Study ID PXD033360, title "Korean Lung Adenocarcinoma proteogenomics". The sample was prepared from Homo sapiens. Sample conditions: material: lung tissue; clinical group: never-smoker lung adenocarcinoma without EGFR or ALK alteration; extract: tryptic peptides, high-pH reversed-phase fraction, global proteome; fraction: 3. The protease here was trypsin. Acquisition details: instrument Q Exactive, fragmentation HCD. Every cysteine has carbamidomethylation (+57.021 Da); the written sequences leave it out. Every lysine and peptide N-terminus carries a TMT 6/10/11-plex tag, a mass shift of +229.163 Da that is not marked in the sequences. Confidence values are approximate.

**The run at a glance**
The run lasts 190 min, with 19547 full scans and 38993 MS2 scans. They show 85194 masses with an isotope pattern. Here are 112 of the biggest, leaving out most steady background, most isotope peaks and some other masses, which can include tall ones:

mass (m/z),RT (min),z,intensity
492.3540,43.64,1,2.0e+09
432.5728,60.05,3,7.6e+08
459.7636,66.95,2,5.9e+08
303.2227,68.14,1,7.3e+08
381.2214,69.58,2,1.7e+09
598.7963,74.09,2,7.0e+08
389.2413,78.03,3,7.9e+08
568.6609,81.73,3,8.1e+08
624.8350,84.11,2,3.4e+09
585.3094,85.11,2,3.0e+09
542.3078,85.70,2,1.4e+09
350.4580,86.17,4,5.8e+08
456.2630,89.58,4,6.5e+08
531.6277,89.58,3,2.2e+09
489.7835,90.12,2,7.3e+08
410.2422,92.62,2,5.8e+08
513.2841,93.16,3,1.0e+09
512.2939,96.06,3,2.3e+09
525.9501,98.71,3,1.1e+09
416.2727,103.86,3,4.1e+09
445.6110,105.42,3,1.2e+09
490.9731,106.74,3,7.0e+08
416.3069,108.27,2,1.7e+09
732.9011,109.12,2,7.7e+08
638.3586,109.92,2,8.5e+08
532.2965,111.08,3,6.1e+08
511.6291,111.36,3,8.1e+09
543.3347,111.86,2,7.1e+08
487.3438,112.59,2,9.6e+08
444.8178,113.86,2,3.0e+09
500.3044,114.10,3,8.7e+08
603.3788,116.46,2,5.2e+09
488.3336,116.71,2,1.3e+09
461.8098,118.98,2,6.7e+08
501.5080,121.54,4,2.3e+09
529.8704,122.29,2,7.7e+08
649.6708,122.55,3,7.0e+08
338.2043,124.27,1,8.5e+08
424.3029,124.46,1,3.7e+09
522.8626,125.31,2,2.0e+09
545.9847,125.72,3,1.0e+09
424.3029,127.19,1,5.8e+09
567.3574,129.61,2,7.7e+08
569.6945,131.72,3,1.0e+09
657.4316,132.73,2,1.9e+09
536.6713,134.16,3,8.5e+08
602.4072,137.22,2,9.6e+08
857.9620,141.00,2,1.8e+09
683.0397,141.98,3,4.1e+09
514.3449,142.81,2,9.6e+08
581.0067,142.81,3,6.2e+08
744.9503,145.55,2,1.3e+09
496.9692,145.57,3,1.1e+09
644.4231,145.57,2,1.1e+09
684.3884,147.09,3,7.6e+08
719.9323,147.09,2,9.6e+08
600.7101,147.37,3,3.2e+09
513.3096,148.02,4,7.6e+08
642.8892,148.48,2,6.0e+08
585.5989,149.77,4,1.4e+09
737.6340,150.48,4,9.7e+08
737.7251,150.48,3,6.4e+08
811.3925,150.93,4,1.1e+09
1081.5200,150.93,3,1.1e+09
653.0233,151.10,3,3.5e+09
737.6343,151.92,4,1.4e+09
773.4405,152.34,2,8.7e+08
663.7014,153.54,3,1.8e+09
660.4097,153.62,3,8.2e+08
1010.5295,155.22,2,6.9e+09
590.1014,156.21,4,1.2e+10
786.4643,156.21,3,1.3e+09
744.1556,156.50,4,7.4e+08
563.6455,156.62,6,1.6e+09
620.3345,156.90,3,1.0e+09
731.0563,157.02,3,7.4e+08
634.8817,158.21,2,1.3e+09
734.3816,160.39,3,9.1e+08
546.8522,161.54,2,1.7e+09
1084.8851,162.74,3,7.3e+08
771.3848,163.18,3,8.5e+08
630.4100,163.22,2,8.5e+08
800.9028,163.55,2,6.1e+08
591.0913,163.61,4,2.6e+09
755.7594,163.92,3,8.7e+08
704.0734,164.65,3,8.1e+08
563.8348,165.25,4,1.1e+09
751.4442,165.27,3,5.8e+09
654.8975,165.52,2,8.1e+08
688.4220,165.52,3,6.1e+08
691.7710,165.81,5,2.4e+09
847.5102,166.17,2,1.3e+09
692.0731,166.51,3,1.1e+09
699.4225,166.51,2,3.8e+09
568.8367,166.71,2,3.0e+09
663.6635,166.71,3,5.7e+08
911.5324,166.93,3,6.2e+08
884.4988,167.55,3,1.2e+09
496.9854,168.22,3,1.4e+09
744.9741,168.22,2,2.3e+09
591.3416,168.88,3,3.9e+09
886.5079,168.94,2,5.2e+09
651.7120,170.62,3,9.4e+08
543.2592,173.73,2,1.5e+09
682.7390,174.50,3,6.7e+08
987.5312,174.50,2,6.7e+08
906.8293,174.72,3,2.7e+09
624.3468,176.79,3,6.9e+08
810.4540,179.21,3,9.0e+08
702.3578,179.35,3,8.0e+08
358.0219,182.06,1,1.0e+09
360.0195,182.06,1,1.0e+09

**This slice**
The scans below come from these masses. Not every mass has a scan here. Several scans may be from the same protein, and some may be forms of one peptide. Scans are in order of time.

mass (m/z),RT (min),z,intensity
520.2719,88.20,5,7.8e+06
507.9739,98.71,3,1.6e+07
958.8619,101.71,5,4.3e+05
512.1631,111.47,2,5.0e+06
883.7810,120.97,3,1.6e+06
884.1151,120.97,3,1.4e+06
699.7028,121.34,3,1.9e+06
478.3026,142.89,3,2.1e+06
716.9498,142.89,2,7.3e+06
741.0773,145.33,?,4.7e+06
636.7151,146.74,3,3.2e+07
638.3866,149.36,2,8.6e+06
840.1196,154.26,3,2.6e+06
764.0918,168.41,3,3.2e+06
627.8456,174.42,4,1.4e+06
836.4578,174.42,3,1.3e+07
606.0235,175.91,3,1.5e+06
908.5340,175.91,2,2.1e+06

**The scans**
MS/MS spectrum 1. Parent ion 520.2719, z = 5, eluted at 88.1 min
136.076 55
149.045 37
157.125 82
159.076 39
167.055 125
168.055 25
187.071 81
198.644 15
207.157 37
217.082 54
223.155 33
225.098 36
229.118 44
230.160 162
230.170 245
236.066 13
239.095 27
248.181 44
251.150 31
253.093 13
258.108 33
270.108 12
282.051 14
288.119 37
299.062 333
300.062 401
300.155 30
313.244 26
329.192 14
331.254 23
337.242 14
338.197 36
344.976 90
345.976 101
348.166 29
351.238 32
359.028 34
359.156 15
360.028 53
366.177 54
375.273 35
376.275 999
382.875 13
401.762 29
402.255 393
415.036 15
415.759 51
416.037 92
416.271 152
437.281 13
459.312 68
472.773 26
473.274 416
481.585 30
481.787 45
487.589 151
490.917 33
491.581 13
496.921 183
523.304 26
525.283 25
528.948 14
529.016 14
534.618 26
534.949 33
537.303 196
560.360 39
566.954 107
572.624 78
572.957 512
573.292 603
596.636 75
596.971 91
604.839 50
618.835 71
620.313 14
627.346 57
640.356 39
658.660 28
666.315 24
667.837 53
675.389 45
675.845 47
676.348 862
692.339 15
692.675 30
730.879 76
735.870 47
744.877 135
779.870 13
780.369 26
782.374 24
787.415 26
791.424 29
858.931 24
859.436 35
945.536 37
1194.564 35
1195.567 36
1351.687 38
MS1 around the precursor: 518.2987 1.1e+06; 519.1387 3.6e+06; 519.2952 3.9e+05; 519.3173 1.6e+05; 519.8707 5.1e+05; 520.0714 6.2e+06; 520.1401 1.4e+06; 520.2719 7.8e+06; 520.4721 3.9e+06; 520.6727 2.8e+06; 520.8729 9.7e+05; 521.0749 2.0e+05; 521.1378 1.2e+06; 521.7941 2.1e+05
Likeliest peptide: NKEDQYDHLDAADM(+15.99)TK
Assignment confidence: probable, 90%
Other contenders: none close
Protein: Heat shock 70 kDa protein 4 (HSPA4, P34932)
Peak identities: 376.275 [y1]; 676.348 [b7 2+]; 573.292 [b10 3+ isotope]; 572.957 [b10 3+]; 473.274 [b4 2+]; 230.170 [cleaved tag]; 537.303 [b5 2+]; 496.921 [b8 3+]; 230.160 [y2-H2O 2+]; 744.877 [b8 2+]; 596.971 [b11 3+ isotope]; 187.071 [int. DA]; 596.636 [b11 3+]; 618.835 [b6 2+]; 459.312 [y2-H2O]; 136.076 [imm(Y)]; 366.177 [int. DHL]; 667.837 [b7-NH3 2+]; 415.759 [b3 2+]; 735.870 [b8-H2O 2+]; 675.389 [y4-CH4SO]; 229.118 [int. LD]; 560.360 [y3-CH4SO]; 159.076 [int. DA-CO]; 1351.687 [b7]; 945.536 [b4]; 225.098 [int. DH-CO]; 859.436 [b10 2+ isotope]; 534.949 [b9 3+ isotope]; 258.108 [int. DAA]; 223.155 [int. HL-CO]; 351.238 [b2 2+]; 251.150 [int. HL]; 300.155 [int. LDA]; 658.660 [b13 3+]; 534.618 [b9 3+]; 858.931 [b10 2+]; 620.313 [b12 3+]; 253.093 [int. DH]

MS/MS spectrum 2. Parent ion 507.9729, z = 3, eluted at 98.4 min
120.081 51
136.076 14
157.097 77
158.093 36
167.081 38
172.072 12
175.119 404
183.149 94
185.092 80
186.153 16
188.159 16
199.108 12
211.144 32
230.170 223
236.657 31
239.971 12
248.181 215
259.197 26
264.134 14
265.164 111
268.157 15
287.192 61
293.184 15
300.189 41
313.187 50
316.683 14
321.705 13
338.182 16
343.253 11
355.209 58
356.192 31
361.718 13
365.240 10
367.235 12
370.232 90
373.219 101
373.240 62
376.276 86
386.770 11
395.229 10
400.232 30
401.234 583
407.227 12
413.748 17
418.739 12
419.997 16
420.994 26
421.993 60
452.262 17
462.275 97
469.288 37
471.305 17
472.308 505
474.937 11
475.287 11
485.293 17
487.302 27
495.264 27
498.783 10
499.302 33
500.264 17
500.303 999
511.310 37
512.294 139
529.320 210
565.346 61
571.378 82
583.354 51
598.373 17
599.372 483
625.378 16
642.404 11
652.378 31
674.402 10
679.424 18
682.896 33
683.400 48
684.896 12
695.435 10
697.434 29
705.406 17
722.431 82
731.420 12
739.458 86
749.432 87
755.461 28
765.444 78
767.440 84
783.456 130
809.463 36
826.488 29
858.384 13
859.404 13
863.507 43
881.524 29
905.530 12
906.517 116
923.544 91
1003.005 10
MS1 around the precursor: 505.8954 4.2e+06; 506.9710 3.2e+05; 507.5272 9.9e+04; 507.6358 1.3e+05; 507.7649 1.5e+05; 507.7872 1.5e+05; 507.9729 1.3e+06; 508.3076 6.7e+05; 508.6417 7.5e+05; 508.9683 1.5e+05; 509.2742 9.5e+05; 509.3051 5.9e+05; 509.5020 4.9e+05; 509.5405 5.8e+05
Likeliest peptide: GNVVPSPLPTRR
Assignment confidence: confident, 99%
Other contenders: none close
Protein: Calcium-regulated heat-stable protein 1 (CARHSP1, Q9Y2V2)
Peak identities: 500.303 [b3]; 401.234 [b2]; 472.308 [a3]; 599.372 [b4]; 175.119 [y1]; 230.170 [cleaved tag]; 529.320 [y4]; 512.294 [y4-NH3]; 783.456 [b6]; 906.517 [y8-NH3]; 265.164 [y4 2+]; 462.275 [y8 2+]; 183.149 [int. PL-CO]; 923.544 [y8]; 370.232 [y6 2+]; 739.458 [y6]; 571.378 [a4]; 722.431 [y6-NH3]; 185.092 [int. PS]; 765.444 [b6-H2O]; 157.097 [int. PS-CO]; 373.240 [a2]; 565.346 [int. PLPTR]; 287.192 [b1]; 355.209 [int. PTR]; 313.187 [int. NVV]; 167.081 [int. PS-H2O]; 511.310 [y4-H2O]; 158.093 [y1-NH3]; 809.463 [y7-NH3]; 211.144 [int. PL]; 826.488 [y7]; 755.461 [a6]; 259.197 [a1]; 413.748 [y7 2+]; 625.378 [y5-NH3]; 321.705 [y5 2+]; 361.718 [y6-NH3 2+]; 905.530 [y8-H2O]; 199.108 [int. PT]; 642.404 [y5]; 674.402 [b11 2+]; 395.229 [int. PSPL]

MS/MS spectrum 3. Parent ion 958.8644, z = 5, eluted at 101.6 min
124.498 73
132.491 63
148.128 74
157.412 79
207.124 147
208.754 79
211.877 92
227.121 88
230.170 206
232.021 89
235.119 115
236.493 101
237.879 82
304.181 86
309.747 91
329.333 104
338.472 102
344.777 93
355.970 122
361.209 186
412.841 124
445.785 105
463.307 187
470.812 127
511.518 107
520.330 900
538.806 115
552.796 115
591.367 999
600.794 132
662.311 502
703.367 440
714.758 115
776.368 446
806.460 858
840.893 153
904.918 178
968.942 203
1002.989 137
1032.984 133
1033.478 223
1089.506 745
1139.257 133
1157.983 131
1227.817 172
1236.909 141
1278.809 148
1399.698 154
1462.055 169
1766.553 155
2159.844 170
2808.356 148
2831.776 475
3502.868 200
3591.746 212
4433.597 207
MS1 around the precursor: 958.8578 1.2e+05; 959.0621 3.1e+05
Likeliest peptide: MQVDQEEPHVEEQQQQTPAENKAESEEM(+15.99)ETSQAGSK
Assignment confidence: probable, 90%
Other contenders: none close
Protein: Heat shock 70 kDa protein 4 (HSPA4, P34932)
Peak identities: 591.367 [y4]; 520.330 [y3]; 806.460 [y6]; 1089.506 [b7]; 662.311 [b9 2+]; 776.368 [b11 2+]; 703.367 [b4]; 1033.478 [b15 2+ isotope]; 230.170 [cleaved tag]; 968.942 [b14 2+]; 463.307 [y2]; 361.209 [b1]; 904.918 [b13 2+]; 840.893 [b12 2+]; 207.124 [int. PH-CO]; 1032.984 [b15 2+]; 235.119 [int. PH]

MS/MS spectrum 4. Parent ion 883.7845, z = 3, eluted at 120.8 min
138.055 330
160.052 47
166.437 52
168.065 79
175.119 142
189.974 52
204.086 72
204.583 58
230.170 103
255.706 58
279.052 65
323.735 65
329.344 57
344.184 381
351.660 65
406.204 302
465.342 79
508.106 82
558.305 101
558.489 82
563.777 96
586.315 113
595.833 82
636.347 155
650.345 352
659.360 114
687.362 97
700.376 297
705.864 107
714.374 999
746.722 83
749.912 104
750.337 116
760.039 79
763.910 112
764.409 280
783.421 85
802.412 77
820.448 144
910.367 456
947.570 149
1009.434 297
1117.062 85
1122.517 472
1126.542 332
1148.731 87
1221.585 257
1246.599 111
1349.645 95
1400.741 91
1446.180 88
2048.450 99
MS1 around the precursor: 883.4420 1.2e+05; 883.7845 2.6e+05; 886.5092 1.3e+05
Likeliest peptide: GERDILSNGQQVLVCSQEGSSR with an M+1 precursor
Assignment confidence: confident, 99%
Other contenders: none close
Protein: ATP-dependent (S)-NAD(P)H-hydrate dehydratase (NAXD, Q8IW45)
Peak identities: 714.374 [b11 2+]; 1122.517 [y10]; 910.367 [y8]; 344.184 [b4 2+]; 650.345 [b10 2+]; 406.204 [y4]; 1009.434 [y9]; 764.409 [b12 2+ isotope]; 1221.585 [y11]; 820.448 [b13 2+]; 175.119 [y1]; 750.337 [y7]; 586.315 [b9 2+]; 763.910 [b12 2+]; 705.864 [b11-NH3 2+]; 230.170 [cleaved tag]; 687.362 [b4]; 1349.645 [y12]; 783.421 [b5-NH3]

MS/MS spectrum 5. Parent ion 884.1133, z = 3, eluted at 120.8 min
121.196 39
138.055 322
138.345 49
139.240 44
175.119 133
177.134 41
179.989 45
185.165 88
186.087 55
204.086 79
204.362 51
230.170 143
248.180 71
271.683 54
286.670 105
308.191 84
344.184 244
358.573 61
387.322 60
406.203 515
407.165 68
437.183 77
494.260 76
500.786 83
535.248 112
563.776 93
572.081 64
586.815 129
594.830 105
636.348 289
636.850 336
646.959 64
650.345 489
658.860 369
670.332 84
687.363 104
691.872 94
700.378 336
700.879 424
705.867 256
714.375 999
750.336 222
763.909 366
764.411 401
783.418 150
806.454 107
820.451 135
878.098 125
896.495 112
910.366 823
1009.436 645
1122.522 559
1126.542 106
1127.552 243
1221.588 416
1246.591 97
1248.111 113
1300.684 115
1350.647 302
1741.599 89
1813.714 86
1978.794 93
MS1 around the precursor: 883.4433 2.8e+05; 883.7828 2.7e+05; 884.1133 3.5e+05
Likeliest peptide: GERDILSNGQQVLVCSQEGSSR with an M+2 precursor
Assignment confidence: confident, 99%
Other contenders: none close
Protein: ATP-dependent (S)-NAD(P)H-hydrate dehydratase (NAXD, Q8IW45)
Peak identities: 714.375 [b11 2+]; 910.366 [y8]; 1009.436 [y9]; 1122.522 [y10]; 406.203 [y4]; 650.345 [b10 2+]; 1221.588 [y11]; 764.411 [b12 2+ isotope]; 763.909 [b12 2+]; 705.867 [b11-NH3 2+]; 344.184 [b4 2+]; 750.336 [y7]; 783.418 [b5-NH3]; 230.170 [cleaved tag]; 820.451 [b13 2+]; 175.119 [y1]; 896.495 [b6-NH3]; 535.248 [y5]; 286.670 [b3 2+]; 687.363 [b4]; 670.332 [b4-NH3]; 500.786 [b7 2+]; 186.087 [int. GQ]

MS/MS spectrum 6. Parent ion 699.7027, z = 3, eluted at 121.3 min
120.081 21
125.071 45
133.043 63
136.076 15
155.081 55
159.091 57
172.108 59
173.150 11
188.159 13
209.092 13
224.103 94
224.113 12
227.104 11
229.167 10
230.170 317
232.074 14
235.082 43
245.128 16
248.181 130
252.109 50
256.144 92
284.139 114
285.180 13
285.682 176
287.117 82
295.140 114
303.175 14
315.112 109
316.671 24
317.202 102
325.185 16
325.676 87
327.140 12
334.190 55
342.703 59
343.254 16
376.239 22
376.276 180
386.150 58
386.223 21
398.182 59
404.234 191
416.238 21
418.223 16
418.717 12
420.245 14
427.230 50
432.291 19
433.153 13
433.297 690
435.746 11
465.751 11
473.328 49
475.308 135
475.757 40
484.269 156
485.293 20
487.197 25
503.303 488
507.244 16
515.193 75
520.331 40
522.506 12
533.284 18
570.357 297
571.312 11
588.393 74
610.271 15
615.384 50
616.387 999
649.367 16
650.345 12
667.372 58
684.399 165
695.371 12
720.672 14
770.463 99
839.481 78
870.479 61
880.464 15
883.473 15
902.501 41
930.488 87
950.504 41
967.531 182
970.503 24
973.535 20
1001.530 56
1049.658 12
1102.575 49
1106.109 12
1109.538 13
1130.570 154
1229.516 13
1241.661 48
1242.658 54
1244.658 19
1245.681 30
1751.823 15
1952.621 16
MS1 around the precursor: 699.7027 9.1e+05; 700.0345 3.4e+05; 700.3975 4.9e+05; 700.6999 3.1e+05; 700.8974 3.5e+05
Likeliest peptide: SSVLPGCAEPWNHGK
Assignment confidence: confident, 99%
Other contenders: none close
Protein: Immunoglobulin heavy constant alpha 1 (IGHA1, P01876)
Peak identities: 616.387 [b4]; 433.297 [y2]; 503.303 [b3]; 230.170 [cleaved tag]; 570.357 [y3]; 404.234 [b2]; 967.531 [y6]; 376.276 [y1]; 285.682 [y3 2+]; 684.399 [y4]; 484.269 [y6 2+]; 1130.570 [b9]; 475.308 [a3]; 284.139 [int. PW]; 315.112 [int. PGC]; 317.202 [b1]; 770.463 [b6]; 256.144 [int. PW-CO]; 930.488 [b7]; 515.193 [int. PGCAE]; 588.393 [a4]; 133.043 [imm(C(cam))]; 870.479 [y5]; 342.703 [y4 2+]; 398.182 [int. PWN]; 386.150 [int. PGCA]; 667.372 [y4-NH3]; 159.091 [imm(W)]; 1001.530 [b8]; 334.190 [y4-NH3 2+]; 155.081 [int. PG]; 427.230 [y5-NH3 2+]; 252.109 [int. NH]; 1102.575 [a9]; 950.504 [y6-NH3]; 902.501 [a7]; 475.757 [y6-NH3 2+]; 376.239 [a2]; 386.223 [b2-H2O]; 485.293 [b3-H2O]; 973.535 [a8]; 232.074 [int. CA]; 209.092 [int. EP-H2O]; 224.113 [int. NH-CO]; 227.104 [int. EP]; 435.746 [y5 2+]

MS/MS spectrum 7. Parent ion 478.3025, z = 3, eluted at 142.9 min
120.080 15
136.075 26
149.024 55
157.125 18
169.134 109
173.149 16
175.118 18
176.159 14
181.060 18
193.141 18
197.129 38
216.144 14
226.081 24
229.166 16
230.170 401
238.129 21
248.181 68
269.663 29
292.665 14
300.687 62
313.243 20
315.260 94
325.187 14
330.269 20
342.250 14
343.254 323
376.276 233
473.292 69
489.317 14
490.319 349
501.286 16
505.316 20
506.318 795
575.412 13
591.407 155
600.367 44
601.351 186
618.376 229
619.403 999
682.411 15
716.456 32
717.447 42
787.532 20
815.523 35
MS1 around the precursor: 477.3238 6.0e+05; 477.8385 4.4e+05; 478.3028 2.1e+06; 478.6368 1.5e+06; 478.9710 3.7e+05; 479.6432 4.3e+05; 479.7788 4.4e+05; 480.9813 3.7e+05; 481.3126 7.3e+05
Likeliest peptide: LYLPVQNK
Assignment confidence: confident, 99%
Other contenders: none close
Protein: Cilia- and flagella-associated protein 20 (CFAP20, Q9Y6A4)
Peak identities: 619.403 [b3]; 506.318 [b2]; 230.170 [cleaved tag]; 490.319 [y2]; 343.254 [b1]; 376.276 [y1]; 618.376 [y3]; 601.351 [y3-NH3]; 591.407 [a3]; 169.134 [int. PV-CO]; 315.260 [a1]; 473.292 [y2-NH3]; 600.367 [y3-H2O]; 717.447 [y4]; 197.129 [int. PV]; 815.523 [b5]; 716.456 [b4]; 136.075 [imm(Y)]; 787.532 [a5]; 325.187 [int. PVQ]

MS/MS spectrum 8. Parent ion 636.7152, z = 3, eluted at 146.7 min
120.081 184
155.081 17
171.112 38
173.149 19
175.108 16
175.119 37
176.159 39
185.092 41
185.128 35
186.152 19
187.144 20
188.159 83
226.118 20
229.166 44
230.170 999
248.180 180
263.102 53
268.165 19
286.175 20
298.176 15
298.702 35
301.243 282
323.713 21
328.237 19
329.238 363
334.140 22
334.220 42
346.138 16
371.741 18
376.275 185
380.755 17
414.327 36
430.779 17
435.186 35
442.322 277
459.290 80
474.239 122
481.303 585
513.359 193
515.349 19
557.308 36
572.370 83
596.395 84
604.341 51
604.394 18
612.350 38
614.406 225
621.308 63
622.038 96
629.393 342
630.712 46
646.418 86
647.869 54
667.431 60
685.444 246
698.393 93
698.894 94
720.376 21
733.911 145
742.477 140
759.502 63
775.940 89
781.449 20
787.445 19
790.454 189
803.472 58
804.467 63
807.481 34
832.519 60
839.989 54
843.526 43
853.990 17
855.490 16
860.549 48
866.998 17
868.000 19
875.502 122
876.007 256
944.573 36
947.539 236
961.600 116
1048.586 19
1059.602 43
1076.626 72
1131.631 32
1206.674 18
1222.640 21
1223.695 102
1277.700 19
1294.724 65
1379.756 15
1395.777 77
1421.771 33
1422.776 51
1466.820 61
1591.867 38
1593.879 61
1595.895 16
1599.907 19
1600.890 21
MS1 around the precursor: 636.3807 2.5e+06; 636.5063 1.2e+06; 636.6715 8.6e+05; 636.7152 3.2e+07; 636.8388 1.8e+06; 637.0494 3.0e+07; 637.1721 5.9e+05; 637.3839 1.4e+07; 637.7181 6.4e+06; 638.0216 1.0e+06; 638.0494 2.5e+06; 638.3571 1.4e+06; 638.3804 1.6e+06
Likeliest peptide: VLATAFDTTLGGRK
Assignment confidence: confident, 99%
Other contenders: none close
Protein: Heat shock 70 kDa protein 4 (HSPA4, P34932)
Peak identities: 230.170 [cleaved tag]; 481.303 [y7 2+]; 329.238 [b1]; 629.393 [y4-NH3]; 301.243 [a1]; 442.322 [b2]; 685.444 [b5]; 947.539 [b7]; 614.406 [b4]; 513.359 [b3]; 790.454 [y13 2+]; 376.275 [y1]; 120.081 [imm(F)]; 733.911 [y12 2+]; 742.477 [y5-NH3]; 961.600 [y7]; 1223.695 [y9]; 698.894 [y11 2+ isotope]; 698.393 [y11 2+]; 646.418 [y4]; 596.395 [b4-H2O]; 572.370 [y3-NH3]; 1395.777 [y11]; 1076.626 [y8]; 1294.724 [y10]; 759.502 [y5]; 1466.820 [y12]; 832.519 [b6]; 667.431 [b5-H2O]; 647.869 [y10 2+]; 263.102 [int. FD]; 860.549 [y6]; 630.712 [parent-H2O 3+]; 1059.602 [y8-NH3]; 843.526 [y6-NH3]; 171.112 [int. LG]; 612.350 [y9 2+]; 414.327 [a2]; 944.573 [y7-NH3]; 435.186 [int. TAFD]; 185.128 [int. LA]; 1131.631 [b9-H2O]; 334.140 [int. AFD]; 323.713 [y4 2+]; 286.175 [int. LAT]; 781.449 [y13-H2O 2+]; 268.165 [int. LAT-H2O]; 1048.586 [b8]; 515.349 [y2-NH3]; 1277.700 [y10-NH3]; 1206.674 [y9-NH3]; 371.741 [y5-NH3 2+]; 430.779 [y6 2+]

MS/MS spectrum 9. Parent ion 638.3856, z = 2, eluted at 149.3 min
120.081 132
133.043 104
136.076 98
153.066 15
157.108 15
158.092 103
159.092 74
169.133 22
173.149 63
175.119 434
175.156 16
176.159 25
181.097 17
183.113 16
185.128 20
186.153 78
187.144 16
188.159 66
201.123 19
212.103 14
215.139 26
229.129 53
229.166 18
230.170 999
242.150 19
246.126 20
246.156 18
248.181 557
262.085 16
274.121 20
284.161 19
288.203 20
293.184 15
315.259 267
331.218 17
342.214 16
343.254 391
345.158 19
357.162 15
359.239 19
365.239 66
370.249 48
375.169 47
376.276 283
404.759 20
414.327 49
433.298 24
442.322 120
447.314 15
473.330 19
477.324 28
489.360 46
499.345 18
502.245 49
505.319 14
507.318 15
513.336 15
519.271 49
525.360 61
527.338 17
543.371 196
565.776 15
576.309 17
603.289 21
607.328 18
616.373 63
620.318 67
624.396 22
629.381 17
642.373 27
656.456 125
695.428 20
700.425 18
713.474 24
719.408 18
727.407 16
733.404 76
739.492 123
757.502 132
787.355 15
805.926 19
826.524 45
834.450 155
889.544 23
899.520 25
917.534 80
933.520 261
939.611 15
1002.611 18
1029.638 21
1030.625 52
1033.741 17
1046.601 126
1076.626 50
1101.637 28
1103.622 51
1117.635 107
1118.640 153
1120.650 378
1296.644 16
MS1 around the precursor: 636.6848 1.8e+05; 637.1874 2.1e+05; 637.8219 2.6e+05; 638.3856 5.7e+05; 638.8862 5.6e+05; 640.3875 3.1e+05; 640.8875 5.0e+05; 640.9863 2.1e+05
Likeliest peptide: LVTLTCLAR
Assignment confidence: confident, 99%
Other contenders: none close
Protein: Immunoglobulin heavy constant alpha 1 (IGHA1, P01876) (or a close relative)
Peak identities: 230.170 [cleaved tag]; 175.119 [y1]; 343.254 [b1]; 315.259 [a1]; 933.520 [y8]; 543.371 [b3]; 834.450 [y7]; 757.502 [b5]; 656.456 [b4]; 739.492 [b5-H2O]; 442.322 [b2]; 133.043 [imm(C(cam))]; 158.092 [y1-NH3]; 917.534 [b6]; 733.404 [y6]; 620.318 [y5]; 525.360 [b3-H2O]; 229.129 [y2-NH3]; 1030.625 [b7]; 502.245 [y4-NH3]; 414.327 [a2]; 519.271 [y4]; 375.169 [int. LTC]; 899.520 [b6-H2O]; 603.289 [y5-NH3]; 345.158 [int. CLA]; 359.239 [y3]; 246.156 [y2]; 629.381 [parent-H2O 2+]; 342.214 [y3-NH3]; 157.108 [y1-H2O]; 357.162 [int. LTC-H2O]

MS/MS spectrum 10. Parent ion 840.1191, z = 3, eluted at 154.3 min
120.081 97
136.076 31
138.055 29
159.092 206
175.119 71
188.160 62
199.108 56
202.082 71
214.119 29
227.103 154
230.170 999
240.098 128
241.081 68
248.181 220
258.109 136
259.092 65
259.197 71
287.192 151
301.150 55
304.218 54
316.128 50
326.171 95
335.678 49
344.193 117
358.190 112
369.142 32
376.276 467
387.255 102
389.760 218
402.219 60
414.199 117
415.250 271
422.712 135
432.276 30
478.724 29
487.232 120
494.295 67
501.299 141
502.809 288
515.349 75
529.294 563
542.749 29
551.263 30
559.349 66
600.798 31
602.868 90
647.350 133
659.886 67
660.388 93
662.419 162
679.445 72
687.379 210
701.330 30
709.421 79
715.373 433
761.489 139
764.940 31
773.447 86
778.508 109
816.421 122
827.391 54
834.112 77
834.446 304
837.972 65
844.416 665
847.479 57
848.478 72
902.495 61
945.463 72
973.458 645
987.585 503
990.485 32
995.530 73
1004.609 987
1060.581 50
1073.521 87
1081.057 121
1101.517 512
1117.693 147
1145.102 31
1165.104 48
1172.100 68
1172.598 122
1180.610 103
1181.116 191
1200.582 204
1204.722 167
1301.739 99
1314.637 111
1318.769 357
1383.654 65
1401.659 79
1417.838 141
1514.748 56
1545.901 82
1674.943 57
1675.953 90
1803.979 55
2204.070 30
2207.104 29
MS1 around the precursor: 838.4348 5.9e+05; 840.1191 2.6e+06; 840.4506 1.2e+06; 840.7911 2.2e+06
Likeliest peptide: GQNWEEQVNSLPEVFRK
Assignment confidence: confident, 99%
Other contenders: none close
Protein: Protein-L-histidine N-pros-methyltransferase (METTL9, Q9H1A3)
Peak identities: 230.170 [cleaved tag]; 1004.609 [y6]; 844.416 [b5]; 973.458 [b6]; 529.294 [b3]; 1101.517 [b7]; 987.585 [y6-NH3]; 376.276 [y1]; 715.373 [b4]; 1318.769 [y9]; 834.446 [parent-NH3 3+]; 502.809 [y6 2+]; 415.250 [b2]; 389.760 [y4 2+]; 687.379 [a4]; 159.092 [imm(W)]; 1200.582 [b8]; 1204.722 [y8]; 662.419 [y3-NH3]; 227.103 [int. PE]; 287.192 [b1]; 1117.693 [y7]; 501.299 [a3]; 1417.838 [y10]; 761.489 [y4-NH3]; 258.109 [int. EQ]; 240.098 [int. EQ-H2O]; 816.421 [a5]; 1172.598 [a8]; 1314.637 [b9]; 778.508 [y4]; 387.255 [a2]; 1301.739 [y9-NH3]; 120.081 [imm(F)]; 326.171 [int. PEV]; 660.388 [y9 2+ isotope]; 602.868 [y8 2+]; 1675.953 [y12 isotope]; 1073.521 [a7]; 773.447 [y11 2+]; 1545.901 [y11]; 1401.659 [b10]; 709.421 [y10 2+]; 834.112 [parent-H2O 3+]; 515.349 [y2-NH3]; 995.530 [y14 2+]; 945.463 [a6]; 679.445 [y3]; 259.197 [a1]; 202.082 [int. NS]; 241.081 [int. EE-H2O]; 494.295 [y6-NH3 2+]; 659.886 [y9 2+]; 559.349 [y7 2+]; 259.092 [int. EE]; 837.972 [y12 2+]; 1383.654 [b10-H2O]; 902.495 [y13 2+]; 1674.943 [y12]; 1514.748 [b11]; 199.108 [int. PE-CO]; 1803.979 [y13]; 301.150 [int. VNS]; 827.391 [b5-NH3]; 316.128 [int. WE]; 764.940 [y11-NH3 2+]; 214.119 [int. VN]

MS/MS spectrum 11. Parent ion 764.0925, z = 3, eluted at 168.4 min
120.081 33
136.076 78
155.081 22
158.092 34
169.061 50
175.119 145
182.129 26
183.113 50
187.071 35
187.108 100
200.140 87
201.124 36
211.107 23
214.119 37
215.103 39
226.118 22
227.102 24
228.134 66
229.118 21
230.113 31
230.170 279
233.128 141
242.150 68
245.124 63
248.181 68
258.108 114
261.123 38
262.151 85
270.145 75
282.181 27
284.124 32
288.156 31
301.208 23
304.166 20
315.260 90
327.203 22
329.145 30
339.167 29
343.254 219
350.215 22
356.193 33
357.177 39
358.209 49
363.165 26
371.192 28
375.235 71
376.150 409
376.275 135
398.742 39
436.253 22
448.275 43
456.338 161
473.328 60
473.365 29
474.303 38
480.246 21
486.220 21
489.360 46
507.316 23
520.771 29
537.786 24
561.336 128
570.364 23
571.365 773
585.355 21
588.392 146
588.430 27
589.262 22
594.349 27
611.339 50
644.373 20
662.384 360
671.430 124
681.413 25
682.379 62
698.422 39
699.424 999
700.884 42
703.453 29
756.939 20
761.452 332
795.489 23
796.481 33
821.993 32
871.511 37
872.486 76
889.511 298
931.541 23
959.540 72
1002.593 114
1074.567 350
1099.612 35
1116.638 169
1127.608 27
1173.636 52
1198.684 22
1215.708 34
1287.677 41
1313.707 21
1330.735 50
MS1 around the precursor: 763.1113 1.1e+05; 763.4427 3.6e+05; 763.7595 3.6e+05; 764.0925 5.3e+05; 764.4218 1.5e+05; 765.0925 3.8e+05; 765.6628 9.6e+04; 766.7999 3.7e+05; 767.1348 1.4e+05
Likeliest peptide: ILDQPYDVNLQVTSVLSR with an M+1 precursor
Assignment confidence: confident, 99%
Other contenders: none close
Protein: FHF complex subunit HOOK interacting protein 2A (FHIP2A, Q5W0V3)
Peak identities: 699.424 [b4]; 571.365 [b3]; 376.150 [int. PYD]; 662.384 [y6]; 1074.567 [b7]; 761.452 [y7]; 889.511 [y8]; 230.170 [cleaved tag]; 343.254 [b1]; 1116.638 [y10]; 456.338 [b2]; 175.119 [y1]; 233.128 [int. PY-CO]; 561.336 [y5]; 671.430 [a4]; 1002.593 [y9]; 187.108 [int. SV]; 315.260 [a1]; 200.140 [int. NL-CO]; 262.151 [y2]; 136.076 [imm(Y)]; 872.486 [y8-NH3]; 270.145 [int. VTS-H2O]; 959.540 [b6]; 375.235 [y3]; 242.150 [int. LQ]; 228.134 [int. NL]; 245.124 [y2-NH3]; 1173.636 [b8]; 183.113 [int. VT-H2O]; 1330.735 [y12]; 358.209 [y3-NH3]; 1287.677 [b9]; 357.177 [int. LDQ]; 215.103 [int. DV]; 474.303 [y4]; 261.123 [int. PY]; 214.119 [int. VN]; 201.124 [int. VT]; 1099.612 [y10-NH3]; 158.092 [y1-NH3]; 1215.708 [y11]; 356.193 [int. NLQ]; 796.481 [b5]; 288.156 [int. VTS]; 329.145 [int. DVN]; 681.413 [b4-H2O]; 931.541 [a6]; 436.253 [y8-H2O 2+]; 589.262 [int. PYDVN]; 1198.684 [y11-NH3]; 226.118 [int. QP]; 327.203 [int. VNL]; 1313.707 [y12-NH3]; 229.118 [int. LD]; 644.373 [y6-H2O]

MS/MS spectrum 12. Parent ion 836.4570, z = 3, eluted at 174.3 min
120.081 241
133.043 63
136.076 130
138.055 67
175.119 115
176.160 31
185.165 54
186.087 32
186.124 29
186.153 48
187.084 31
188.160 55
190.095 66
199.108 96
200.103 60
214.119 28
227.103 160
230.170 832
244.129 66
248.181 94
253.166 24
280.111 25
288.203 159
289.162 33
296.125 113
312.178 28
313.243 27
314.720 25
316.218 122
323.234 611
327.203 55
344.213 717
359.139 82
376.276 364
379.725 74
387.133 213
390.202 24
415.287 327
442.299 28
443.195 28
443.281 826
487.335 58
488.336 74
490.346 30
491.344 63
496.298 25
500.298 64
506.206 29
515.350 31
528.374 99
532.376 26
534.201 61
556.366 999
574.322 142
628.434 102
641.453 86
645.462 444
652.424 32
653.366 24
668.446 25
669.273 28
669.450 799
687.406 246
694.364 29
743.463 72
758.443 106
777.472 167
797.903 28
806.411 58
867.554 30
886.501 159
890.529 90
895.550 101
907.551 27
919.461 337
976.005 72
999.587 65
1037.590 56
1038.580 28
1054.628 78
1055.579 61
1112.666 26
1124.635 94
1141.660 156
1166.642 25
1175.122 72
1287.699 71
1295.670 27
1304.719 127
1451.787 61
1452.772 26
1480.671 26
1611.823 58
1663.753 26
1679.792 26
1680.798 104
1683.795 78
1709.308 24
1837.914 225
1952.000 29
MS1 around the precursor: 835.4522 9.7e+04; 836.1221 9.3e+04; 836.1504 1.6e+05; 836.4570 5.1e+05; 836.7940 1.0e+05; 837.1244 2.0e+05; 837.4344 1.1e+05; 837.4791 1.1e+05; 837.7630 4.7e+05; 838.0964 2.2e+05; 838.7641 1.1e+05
Likeliest peptide: NVLLPECFYSFFDLRK with an M+1 precursor
Assignment confidence: confident, 99%
Other contenders: none close
Protein: Epithelial splicing regulatory protein 1 (ESRP1, Q6NXG1)
Peak identities: 556.366 [b3]; 230.170 [cleaved tag]; 443.281 [b2]; 669.450 [b4]; 344.213 [b1]; 323.234 [y3 2+]; 645.462 [y3]; 376.276 [y1]; 919.461 [y12 2+]; 415.287 [a2]; 120.081 [imm(F)]; 1837.914 [y12]; 387.133 [int. PEC]; 227.103 [int. PE]; 1141.660 [y7]; 136.076 [imm(Y)]; 1304.719 [y8]; 316.218 [a1]; 628.434 [y3-NH3]; 895.550 [b6]; 528.374 [a3]; 199.108 [int. PE-CO]; 1124.635 [y7-NH3]; 890.529 [y5-NH3]; 641.453 [a4]; 1054.628 [y6]; 743.463 [y4-NH3]; 976.005 [y13 2+]; 1287.699 [y8-NH3]; 133.043 [imm(C(cam))]; 1451.787 [y9]; 1055.579 [b7]; 534.201 [int. PECF]; 806.411 [y10 2+]; 1611.823 [y10]; 1037.590 [y6-NH3]; 652.424 [b4-NH3]; 515.350 [y2-NH3]; 867.554 [a6]; 797.903 [y10-NH3 2+]; 907.551 [y5]; 532.376 [y2]; 314.720 [y3-NH3 2+]

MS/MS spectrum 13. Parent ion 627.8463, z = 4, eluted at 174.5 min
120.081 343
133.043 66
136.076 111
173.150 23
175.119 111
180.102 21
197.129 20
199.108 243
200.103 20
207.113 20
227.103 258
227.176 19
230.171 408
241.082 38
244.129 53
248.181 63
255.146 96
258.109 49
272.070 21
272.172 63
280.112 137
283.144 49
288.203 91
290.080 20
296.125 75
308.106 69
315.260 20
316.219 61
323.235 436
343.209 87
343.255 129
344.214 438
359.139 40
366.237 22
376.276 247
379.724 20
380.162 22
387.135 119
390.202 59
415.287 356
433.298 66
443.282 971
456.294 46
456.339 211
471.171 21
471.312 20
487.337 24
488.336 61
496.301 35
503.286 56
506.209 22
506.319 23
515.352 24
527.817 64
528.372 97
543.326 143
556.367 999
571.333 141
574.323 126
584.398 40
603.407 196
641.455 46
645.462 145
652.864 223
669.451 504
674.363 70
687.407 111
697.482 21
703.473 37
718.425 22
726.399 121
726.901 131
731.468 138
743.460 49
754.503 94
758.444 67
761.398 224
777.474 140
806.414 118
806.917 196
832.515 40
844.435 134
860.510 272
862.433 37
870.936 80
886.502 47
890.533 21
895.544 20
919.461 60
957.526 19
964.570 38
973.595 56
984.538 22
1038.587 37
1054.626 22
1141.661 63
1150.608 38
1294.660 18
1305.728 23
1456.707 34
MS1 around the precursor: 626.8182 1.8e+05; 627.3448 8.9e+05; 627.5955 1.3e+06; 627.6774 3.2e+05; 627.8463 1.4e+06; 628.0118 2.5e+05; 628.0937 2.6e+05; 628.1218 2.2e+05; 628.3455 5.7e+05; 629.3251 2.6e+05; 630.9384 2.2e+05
Likeliest peptide: NVLLPECFYSFFDLRK with an M+2 precursor
Assignment confidence: confident, 99%
Other contenders: none close
Protein: Epithelial splicing regulatory protein 1 (ESRP1, Q6NXG1)
Peak identities: 556.367 [b3]; 443.282 [b2]; 669.451 [b4]; 344.214 [b1]; 323.235 [y3 2+]; 230.171 [cleaved tag]; 415.287 [a2]; 120.081 [imm(F)]; 227.103 [int. PE]; 376.276 [y1]; 199.108 [int. PE-CO]; 652.864 [y8 2+]; 806.917 [y10 2+ isotope]; 645.462 [y3]; 571.333 [y7 2+]; 280.112 [int. CF-CO]; 726.901 [y9 2+ isotope]; 726.399 [y9 2+]; 387.135 [int. PEC]; 806.414 [y10 2+]; 136.076 [imm(Y)]; 528.372 [a3]; 870.936 [y11 2+]; 308.106 [int. CF]; 133.043 [imm(C(cam))]; 527.817 [y6 2+]; 1141.661 [y7]; 316.219 [a1]; 919.461 [y12 2+]; 743.460 [y4-NH3]; 641.455 [a4]; 515.352 [y2-NH3]; 1054.626 [y6]; 471.171 [int. CFY]; 890.533 [y5-NH3]; 272.070 [int. EC-H2O]; 895.544 [b6]; 290.080 [int. EC]; 227.176 [int. LL]

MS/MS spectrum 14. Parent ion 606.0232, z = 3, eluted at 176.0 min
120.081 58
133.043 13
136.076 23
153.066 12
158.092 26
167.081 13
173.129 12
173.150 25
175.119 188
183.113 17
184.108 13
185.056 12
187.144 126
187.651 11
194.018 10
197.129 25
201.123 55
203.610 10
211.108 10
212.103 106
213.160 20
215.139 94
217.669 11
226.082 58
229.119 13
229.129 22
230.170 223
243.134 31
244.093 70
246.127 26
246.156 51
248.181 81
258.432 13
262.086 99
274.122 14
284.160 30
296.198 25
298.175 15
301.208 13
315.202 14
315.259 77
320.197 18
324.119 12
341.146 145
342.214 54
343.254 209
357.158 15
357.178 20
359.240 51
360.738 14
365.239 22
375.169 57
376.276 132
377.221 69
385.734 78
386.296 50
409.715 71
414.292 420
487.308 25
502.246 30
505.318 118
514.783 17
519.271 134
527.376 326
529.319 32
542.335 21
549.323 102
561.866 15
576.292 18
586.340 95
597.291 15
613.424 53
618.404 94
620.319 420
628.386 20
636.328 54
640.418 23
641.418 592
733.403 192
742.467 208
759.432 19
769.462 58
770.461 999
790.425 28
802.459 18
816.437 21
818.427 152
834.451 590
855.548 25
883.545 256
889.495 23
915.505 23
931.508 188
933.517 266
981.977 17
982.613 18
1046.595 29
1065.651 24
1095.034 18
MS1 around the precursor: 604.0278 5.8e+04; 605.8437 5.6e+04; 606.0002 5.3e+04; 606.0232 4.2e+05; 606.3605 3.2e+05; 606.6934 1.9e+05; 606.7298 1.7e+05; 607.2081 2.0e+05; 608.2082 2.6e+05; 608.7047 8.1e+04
Relative to scan 9, this peptide measures about 540.29 Da heavier. Shared peaks include scan 9's y1, y2, y3, y4, y5, y6, y7 and y8. Moved by the same mass: that scan's b2 to 982.613 (b7 here).
Likeliest peptide: LALNELVTLTCLAR
Assignment confidence: confident, 99%
Other contenders: none close
Protein: Immunoglobulin heavy constant alpha 1 (IGHA1, P01876) (or a close relative)
Peak identities: 770.461 [b5]; 641.418 [b4]; 834.451 [y7]; 620.319 [y5]; 414.292 [b2]; 527.376 [b3]; 933.517 [y8]; 883.545 [b6]; 230.170 [cleaved tag]; 343.254 [b1]; 742.467 [a5]; 733.403 [y6]; 175.119 [y1]; 519.271 [y4]; 187.144 [int. TL-CO]; 262.086 [int. TC]; 215.139 [int. TL]; 315.259 [a1]; 244.093 [int. NE]; 226.082 [int. NE-H2O]; 375.169 [int. LTC]; 201.123 [int. VT]; 342.214 [y3-NH3]; 613.424 [a4]; 359.240 [y3]; 246.156 [y2]; 386.296 [a2]; 243.134 [int. EL]; 502.246 [y4-NH3]; 1046.595 [y9]; 246.127 [int. CL-CO]; 158.092 [y1-NH3]; 197.129 [int. TL-H2O]; 855.548 [a6]; 1065.651 [b8-H2O]; 915.505 [y8-H2O]; 229.129 [y2-NH3]; 816.437 [y7-H2O]; 357.178 [int. LNE]; 213.160 [int. LV]; 982.613 [b7]; 183.113 [int. VT-H2O]; 357.158 [int. LTC-H2O]; 274.122 [int. CL]; 133.043 [imm(C(cam))]; 173.129 [int. VT-CO]

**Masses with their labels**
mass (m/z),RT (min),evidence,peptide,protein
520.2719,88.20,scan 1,NKEDQYDHLDAADM(+15.99)TK,HSPA4
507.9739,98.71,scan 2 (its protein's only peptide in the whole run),GNVVPSPLPTRR,CARHSP1 (rests on one peptide)
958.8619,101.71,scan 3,MQVDQEEPHVEEQQQQTPAENKAESEEM(+15.99)ETSQAGSK,HSPA4
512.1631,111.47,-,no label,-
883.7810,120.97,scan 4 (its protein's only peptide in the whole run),GERDILSNGQQVLVCSQEGSSR with an M+1 precursor,NAXD (rests on one peptide)
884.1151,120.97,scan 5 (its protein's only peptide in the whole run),GERDILSNGQQVLVCSQEGSSR with an M+2 precursor,NAXD (rests on one peptide)
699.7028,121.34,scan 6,SSVLPGCAEPWNHGK,IGHA1
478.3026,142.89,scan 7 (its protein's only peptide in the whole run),LYLPVQNK,CFAP20 (rests on one peptide)
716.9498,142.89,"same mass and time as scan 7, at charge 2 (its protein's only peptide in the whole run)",LYLPVQNK,CFAP20 (rests on one peptide)
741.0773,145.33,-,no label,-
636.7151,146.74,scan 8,VLATAFDTTLGGRK,HSPA4
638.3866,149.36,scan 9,LVTLTCLAR,IGHA1 (or a close relative)
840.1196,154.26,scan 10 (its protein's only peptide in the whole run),GQNWEEQVNSLPEVFRK,METTL9 (rests on one peptide)
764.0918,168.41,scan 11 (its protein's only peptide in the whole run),ILDQPYDVNLQVTSVLSR with an M+1 precursor,FHIP2A (rests on one peptide)
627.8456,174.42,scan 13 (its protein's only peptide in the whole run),NVLLPECFYSFFDLRK with an M+2 precursor,ESRP1 (rests on one peptide)
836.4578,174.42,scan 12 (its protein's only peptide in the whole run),NVLLPECFYSFFDLRK with an M+1 precursor,ESRP1 (rests on one peptide)
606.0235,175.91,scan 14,LALNELVTLTCLAR,IGHA1 (or a close relative)
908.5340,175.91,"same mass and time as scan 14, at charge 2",LALNELVTLTCLAR,IGHA1 (or a close relative)

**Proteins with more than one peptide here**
- Scans 1, 3 and 8: 3 peptides of Heat shock 70 kDa protein 4 (HSPA4, P34932). These scans cover residues 222-235, 522-557 and 718-733 of its 840 residues.
- Scans 6, 9 and 14: 3 peptides of Immunoglobulin heavy constant alpha 1 (IGHA1, P01876). These scans cover residues 186-200 and 240-253 of its 398 residues. 2 of the peptides could also come from a close relative.